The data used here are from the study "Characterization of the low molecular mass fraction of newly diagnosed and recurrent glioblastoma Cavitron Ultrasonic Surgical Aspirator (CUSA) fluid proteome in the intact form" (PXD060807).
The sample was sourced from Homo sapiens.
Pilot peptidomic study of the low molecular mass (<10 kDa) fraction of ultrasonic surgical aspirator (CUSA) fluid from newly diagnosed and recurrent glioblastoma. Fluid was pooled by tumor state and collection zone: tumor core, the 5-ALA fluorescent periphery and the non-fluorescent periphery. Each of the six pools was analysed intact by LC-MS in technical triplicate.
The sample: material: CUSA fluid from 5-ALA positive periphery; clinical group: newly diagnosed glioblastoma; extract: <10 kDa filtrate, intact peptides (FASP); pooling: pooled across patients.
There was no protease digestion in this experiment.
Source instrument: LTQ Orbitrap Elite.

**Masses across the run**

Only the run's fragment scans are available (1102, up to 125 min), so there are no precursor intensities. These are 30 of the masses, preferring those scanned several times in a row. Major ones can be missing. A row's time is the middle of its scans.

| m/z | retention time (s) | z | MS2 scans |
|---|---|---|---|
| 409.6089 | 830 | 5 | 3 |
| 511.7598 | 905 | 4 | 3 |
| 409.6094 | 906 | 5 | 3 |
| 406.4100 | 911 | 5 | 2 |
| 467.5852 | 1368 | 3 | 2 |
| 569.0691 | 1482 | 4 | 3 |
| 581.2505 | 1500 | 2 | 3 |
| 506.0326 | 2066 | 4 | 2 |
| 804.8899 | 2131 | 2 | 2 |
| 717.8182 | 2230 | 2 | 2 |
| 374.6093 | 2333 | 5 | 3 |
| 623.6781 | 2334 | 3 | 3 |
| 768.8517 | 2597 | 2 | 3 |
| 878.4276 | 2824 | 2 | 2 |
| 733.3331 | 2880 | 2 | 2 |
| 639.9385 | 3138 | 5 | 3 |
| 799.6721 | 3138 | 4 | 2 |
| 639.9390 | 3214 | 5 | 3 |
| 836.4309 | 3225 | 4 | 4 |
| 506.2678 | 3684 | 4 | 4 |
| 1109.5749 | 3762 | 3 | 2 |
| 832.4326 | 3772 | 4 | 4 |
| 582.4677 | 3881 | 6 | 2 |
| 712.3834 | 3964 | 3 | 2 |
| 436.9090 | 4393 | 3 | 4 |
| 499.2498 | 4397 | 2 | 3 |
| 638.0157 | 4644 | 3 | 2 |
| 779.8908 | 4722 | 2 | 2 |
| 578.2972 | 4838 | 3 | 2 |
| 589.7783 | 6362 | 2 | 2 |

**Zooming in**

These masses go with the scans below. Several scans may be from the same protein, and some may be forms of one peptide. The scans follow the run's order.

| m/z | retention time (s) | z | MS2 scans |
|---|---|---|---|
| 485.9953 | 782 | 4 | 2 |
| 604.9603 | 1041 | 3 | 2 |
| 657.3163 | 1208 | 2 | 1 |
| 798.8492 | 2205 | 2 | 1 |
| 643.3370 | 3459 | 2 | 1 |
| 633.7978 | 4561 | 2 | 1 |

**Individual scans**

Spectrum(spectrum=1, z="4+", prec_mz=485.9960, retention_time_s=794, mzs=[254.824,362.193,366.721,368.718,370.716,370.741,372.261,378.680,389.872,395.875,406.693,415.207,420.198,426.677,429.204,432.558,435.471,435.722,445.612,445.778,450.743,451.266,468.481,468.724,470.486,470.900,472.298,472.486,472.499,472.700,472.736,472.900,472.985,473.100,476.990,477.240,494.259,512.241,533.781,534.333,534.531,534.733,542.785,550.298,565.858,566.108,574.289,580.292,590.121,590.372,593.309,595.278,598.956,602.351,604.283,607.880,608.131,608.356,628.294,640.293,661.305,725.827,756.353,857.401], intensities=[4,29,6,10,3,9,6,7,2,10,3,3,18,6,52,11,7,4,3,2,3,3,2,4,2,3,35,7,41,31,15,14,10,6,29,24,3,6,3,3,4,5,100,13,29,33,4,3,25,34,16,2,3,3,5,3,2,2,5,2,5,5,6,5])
Putative peptide: SPKAEDGATPSPSNETPKK - 90%
Ion assignments:
* 362.193 = y10+++
* 372.261 = y3
* 378.680 = b8++
* 395.875 = y11+++
* 420.198 = b9-H2O++
* 429.204 = b9++
* 450.743 = y8++
* 468.724 = b10-H2O++
* 494.259 = y9++
* 512.241 = b11-H2O++
* 533.781 = y10-H2O++
* 542.785 = y10++
* 593.309 = y11++
* 598.956 = b18+++
* 602.351 = y5
* 604.283 = b13-H2O++
* 628.294 = b6
* 661.305 = b14-H2O++
* 725.827 = b15-H2O++
* 756.353 = b8
* 857.401 = b9

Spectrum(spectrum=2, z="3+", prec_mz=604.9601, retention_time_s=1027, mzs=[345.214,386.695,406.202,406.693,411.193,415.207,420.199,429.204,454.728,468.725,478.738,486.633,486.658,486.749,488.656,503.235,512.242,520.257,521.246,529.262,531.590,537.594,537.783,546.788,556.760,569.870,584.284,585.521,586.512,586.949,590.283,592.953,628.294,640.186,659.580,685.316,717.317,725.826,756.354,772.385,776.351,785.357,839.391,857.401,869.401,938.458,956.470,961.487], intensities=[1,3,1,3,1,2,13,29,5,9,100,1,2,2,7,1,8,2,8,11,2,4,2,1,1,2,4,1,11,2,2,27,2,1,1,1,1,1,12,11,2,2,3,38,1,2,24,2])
Against scan 1, this peptide measures about 128.10 Da lighter. Recurring here: scan 1's b6, b8, b9 and b9++. Shifted by that mass, divided by the ion's charge: that scan's y8++ to 386.695 (y7++ here), y10++ to 478.738 (y9++ here), y11++ to 529.262 (y10++ here).
Putative peptide: SPKAEDGATPSPSNETPK - 90%
Ion assignments:
* 345.214 = y3
* 386.695 = y7++
* 420.199 = b9-H2O++
* 429.204 = b9++
* 468.725 = b10-H2O++
* 478.738 = y9++
* 512.242 = b11-H2O++
* 520.257 = y10-H2O++
* 521.246 = b11++
* 529.262 = y10++
* 584.284 = y12-H2O++
* 628.294 = b6
* 685.316 = b7
* 725.826 = b15-H2O++
* 756.354 = b8
* 772.385 = y7
* 776.351 = b16-H2O++
* 785.357 = b16++
* 839.391 = b9-H2O
* 857.401 = b9
* 938.458 = y9-H2O
* 956.470 = y9

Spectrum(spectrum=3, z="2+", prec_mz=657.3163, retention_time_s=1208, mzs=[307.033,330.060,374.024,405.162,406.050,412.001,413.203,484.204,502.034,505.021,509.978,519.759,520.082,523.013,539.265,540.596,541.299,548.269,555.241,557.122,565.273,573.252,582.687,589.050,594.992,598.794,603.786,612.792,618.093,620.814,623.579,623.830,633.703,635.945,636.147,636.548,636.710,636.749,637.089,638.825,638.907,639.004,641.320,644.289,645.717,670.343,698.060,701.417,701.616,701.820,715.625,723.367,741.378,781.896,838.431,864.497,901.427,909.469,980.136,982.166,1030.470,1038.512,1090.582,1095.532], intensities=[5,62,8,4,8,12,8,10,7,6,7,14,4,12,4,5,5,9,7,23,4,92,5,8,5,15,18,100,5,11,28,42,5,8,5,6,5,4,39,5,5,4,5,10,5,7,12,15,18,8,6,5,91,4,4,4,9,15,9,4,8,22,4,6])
Putative peptide: SPVEKEAPAEGEA - 99%
Ion assignments:
* 405.162 = y4
* 413.203 = b4
* 484.204 = internal-PAEGE
* 519.759 = b10++
* 539.265 = b11-H2O++
* 541.299 = b5
* 548.269 = b11++
* 555.241 = y6-H2O
* 565.273 = y11++
* 573.252 = y6
* 603.786 = b12-H2O++
* 612.792 = b12++
* 644.289 = y7
* 670.343 = b6
* 723.367 = b7-H2O
* 741.378 = b7
* 838.431 = b8
* 901.427 = y9
* 909.469 = b9
* 1030.470 = y10
* 1038.512 = b10
* 1095.532 = b11

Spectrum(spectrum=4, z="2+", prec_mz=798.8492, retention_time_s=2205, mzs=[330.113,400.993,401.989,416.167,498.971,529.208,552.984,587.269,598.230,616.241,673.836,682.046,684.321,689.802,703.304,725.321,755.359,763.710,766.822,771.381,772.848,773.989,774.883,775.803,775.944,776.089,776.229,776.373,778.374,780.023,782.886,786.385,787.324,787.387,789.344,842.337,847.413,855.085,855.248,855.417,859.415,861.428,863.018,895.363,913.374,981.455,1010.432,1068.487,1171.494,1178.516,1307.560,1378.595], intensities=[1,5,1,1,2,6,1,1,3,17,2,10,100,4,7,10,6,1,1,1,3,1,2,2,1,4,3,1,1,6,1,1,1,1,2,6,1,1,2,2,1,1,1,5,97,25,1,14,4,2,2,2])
Putative peptide: AQPECSPEAPPAEAAE - 99%
Ion assignments:
* 330.113 = internal-PEC
* 529.208 = b5
* 587.269 = y6
* 598.230 = b6-H2O
* 616.241 = b6
* 684.321 = y7
* 755.359 = y8
* 842.337 = b8
* 895.363 = b9-H2O
* 913.374 = b9
* 981.455 = y10
* 1010.432 = b10
* 1068.487 = y11
* 1171.494 = y12
* 1178.516 = b12
* 1307.560 = b13
* 1378.595 = b14

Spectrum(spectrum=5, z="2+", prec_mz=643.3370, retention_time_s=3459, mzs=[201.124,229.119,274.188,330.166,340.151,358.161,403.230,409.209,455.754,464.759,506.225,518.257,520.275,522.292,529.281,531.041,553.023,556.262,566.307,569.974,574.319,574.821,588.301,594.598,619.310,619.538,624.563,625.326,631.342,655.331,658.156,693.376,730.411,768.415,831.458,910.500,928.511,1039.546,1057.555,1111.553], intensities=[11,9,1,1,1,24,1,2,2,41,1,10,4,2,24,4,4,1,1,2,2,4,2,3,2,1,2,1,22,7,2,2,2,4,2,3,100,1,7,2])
Putative peptide: DLEPTVIDEVR - 90%
Ion assignments:
* 201.124 = a2
* 229.119 = b2
* 274.188 = y2
* 330.166 = a3
* 340.151 = b3-H2O
* 358.161 = b3
* 403.230 = y3
* 455.754 = y8-H2O++
* 464.759 = y8++
* 518.257 = y4
* 520.275 = y9-H2O++
* 529.281 = y9++
* 556.262 = b5
* 631.342 = y5
* 655.331 = b6
* 730.411 = y6
* 768.415 = b7
* 831.458 = y7
* 910.500 = y8-H2O
* 928.511 = y8
* 1039.546 = y9-H2O
* 1057.555 = y9
* 1111.553 = b10

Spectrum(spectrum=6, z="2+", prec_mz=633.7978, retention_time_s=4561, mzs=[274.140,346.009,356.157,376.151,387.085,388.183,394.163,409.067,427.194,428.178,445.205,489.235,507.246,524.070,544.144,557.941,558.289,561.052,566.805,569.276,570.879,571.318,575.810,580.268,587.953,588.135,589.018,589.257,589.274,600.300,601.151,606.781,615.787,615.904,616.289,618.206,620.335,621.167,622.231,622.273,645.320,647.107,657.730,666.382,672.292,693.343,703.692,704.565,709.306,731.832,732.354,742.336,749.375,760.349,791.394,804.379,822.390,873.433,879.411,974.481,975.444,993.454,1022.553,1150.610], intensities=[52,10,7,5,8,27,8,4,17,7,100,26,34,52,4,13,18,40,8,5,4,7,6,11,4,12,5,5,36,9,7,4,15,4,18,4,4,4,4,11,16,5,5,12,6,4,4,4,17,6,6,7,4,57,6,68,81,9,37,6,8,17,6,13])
Putative peptide: (+42.01)-SYTLDSLGNPSA - 99%
Ion assignments:
* 274.140 = y3
* 356.157 = internal-GNPS
* 376.151 = b3-H2O
* 388.183 = y4
* 394.163 = b3
* 427.194 = y5-H2O
* 428.178 = y5-NH3
* 445.205 = y5
* 489.235 = b4-H2O
* 507.246 = b4
* 558.289 = y6
* 622.273 = b5
* 645.320 = y7
* 709.306 = b6
* 742.336 = y8-H2O
* 760.349 = y8
* 804.379 = b7-H2O
* 822.390 = b7
* 873.433 = y9
* 879.411 = b8
* 974.481 = y10
* 975.444 = b9-H2O
* 993.454 = b9

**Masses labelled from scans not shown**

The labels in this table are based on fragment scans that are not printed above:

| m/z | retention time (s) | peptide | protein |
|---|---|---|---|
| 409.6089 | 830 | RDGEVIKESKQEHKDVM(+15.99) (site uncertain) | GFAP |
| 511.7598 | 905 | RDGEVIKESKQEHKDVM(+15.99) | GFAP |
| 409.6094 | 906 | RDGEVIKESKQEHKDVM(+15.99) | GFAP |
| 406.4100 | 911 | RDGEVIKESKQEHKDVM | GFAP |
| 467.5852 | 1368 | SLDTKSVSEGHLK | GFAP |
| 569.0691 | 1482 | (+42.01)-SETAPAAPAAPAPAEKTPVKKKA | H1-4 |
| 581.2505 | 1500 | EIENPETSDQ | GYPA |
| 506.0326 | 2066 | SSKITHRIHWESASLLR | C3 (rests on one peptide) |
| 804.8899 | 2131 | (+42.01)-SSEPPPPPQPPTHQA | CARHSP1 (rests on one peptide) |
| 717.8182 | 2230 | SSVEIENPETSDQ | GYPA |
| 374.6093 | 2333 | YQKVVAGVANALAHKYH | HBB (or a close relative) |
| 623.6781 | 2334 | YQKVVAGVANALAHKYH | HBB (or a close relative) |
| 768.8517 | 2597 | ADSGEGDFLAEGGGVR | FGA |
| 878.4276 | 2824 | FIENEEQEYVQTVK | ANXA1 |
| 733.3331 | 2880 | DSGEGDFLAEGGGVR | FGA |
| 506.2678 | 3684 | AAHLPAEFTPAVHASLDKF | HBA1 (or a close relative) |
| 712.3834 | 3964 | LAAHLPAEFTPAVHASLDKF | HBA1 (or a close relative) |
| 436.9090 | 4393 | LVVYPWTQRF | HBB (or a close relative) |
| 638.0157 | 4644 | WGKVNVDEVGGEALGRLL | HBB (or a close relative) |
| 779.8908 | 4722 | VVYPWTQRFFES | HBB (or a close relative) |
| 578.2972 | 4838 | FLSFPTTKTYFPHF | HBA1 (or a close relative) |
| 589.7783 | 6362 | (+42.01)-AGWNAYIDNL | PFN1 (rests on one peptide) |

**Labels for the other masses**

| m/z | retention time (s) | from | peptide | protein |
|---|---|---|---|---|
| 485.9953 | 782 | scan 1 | SPKAEDGATPSPSNETPKK | MARCKS |
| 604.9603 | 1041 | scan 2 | SPKAEDGATPSPSNETPK | MARCKS |
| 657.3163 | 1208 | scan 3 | SPVEKEAPAEGEA | MARCKS |
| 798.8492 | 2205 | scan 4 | AQPECSPEAPPAEAAE | MARCKS |
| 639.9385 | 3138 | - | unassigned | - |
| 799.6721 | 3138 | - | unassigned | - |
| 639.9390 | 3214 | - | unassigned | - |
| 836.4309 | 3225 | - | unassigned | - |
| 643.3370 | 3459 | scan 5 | DLEPTVIDEVR | TUBA1A (or a close relative) |
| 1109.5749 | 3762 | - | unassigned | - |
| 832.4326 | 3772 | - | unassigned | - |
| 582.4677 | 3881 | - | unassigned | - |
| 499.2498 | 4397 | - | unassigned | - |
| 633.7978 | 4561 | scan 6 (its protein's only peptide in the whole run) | (+42.01)-SYTLDSLGNPSA | NEFM (rests on one peptide) |

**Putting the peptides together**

- Scans 1, 2, 3 and 4: 4 peptides of Myristoylated alanine-rich C-kinase substrate (MARCKS, P29966). These scans cover residues 101-113, 135-153 and 317-332 of its 332 residues.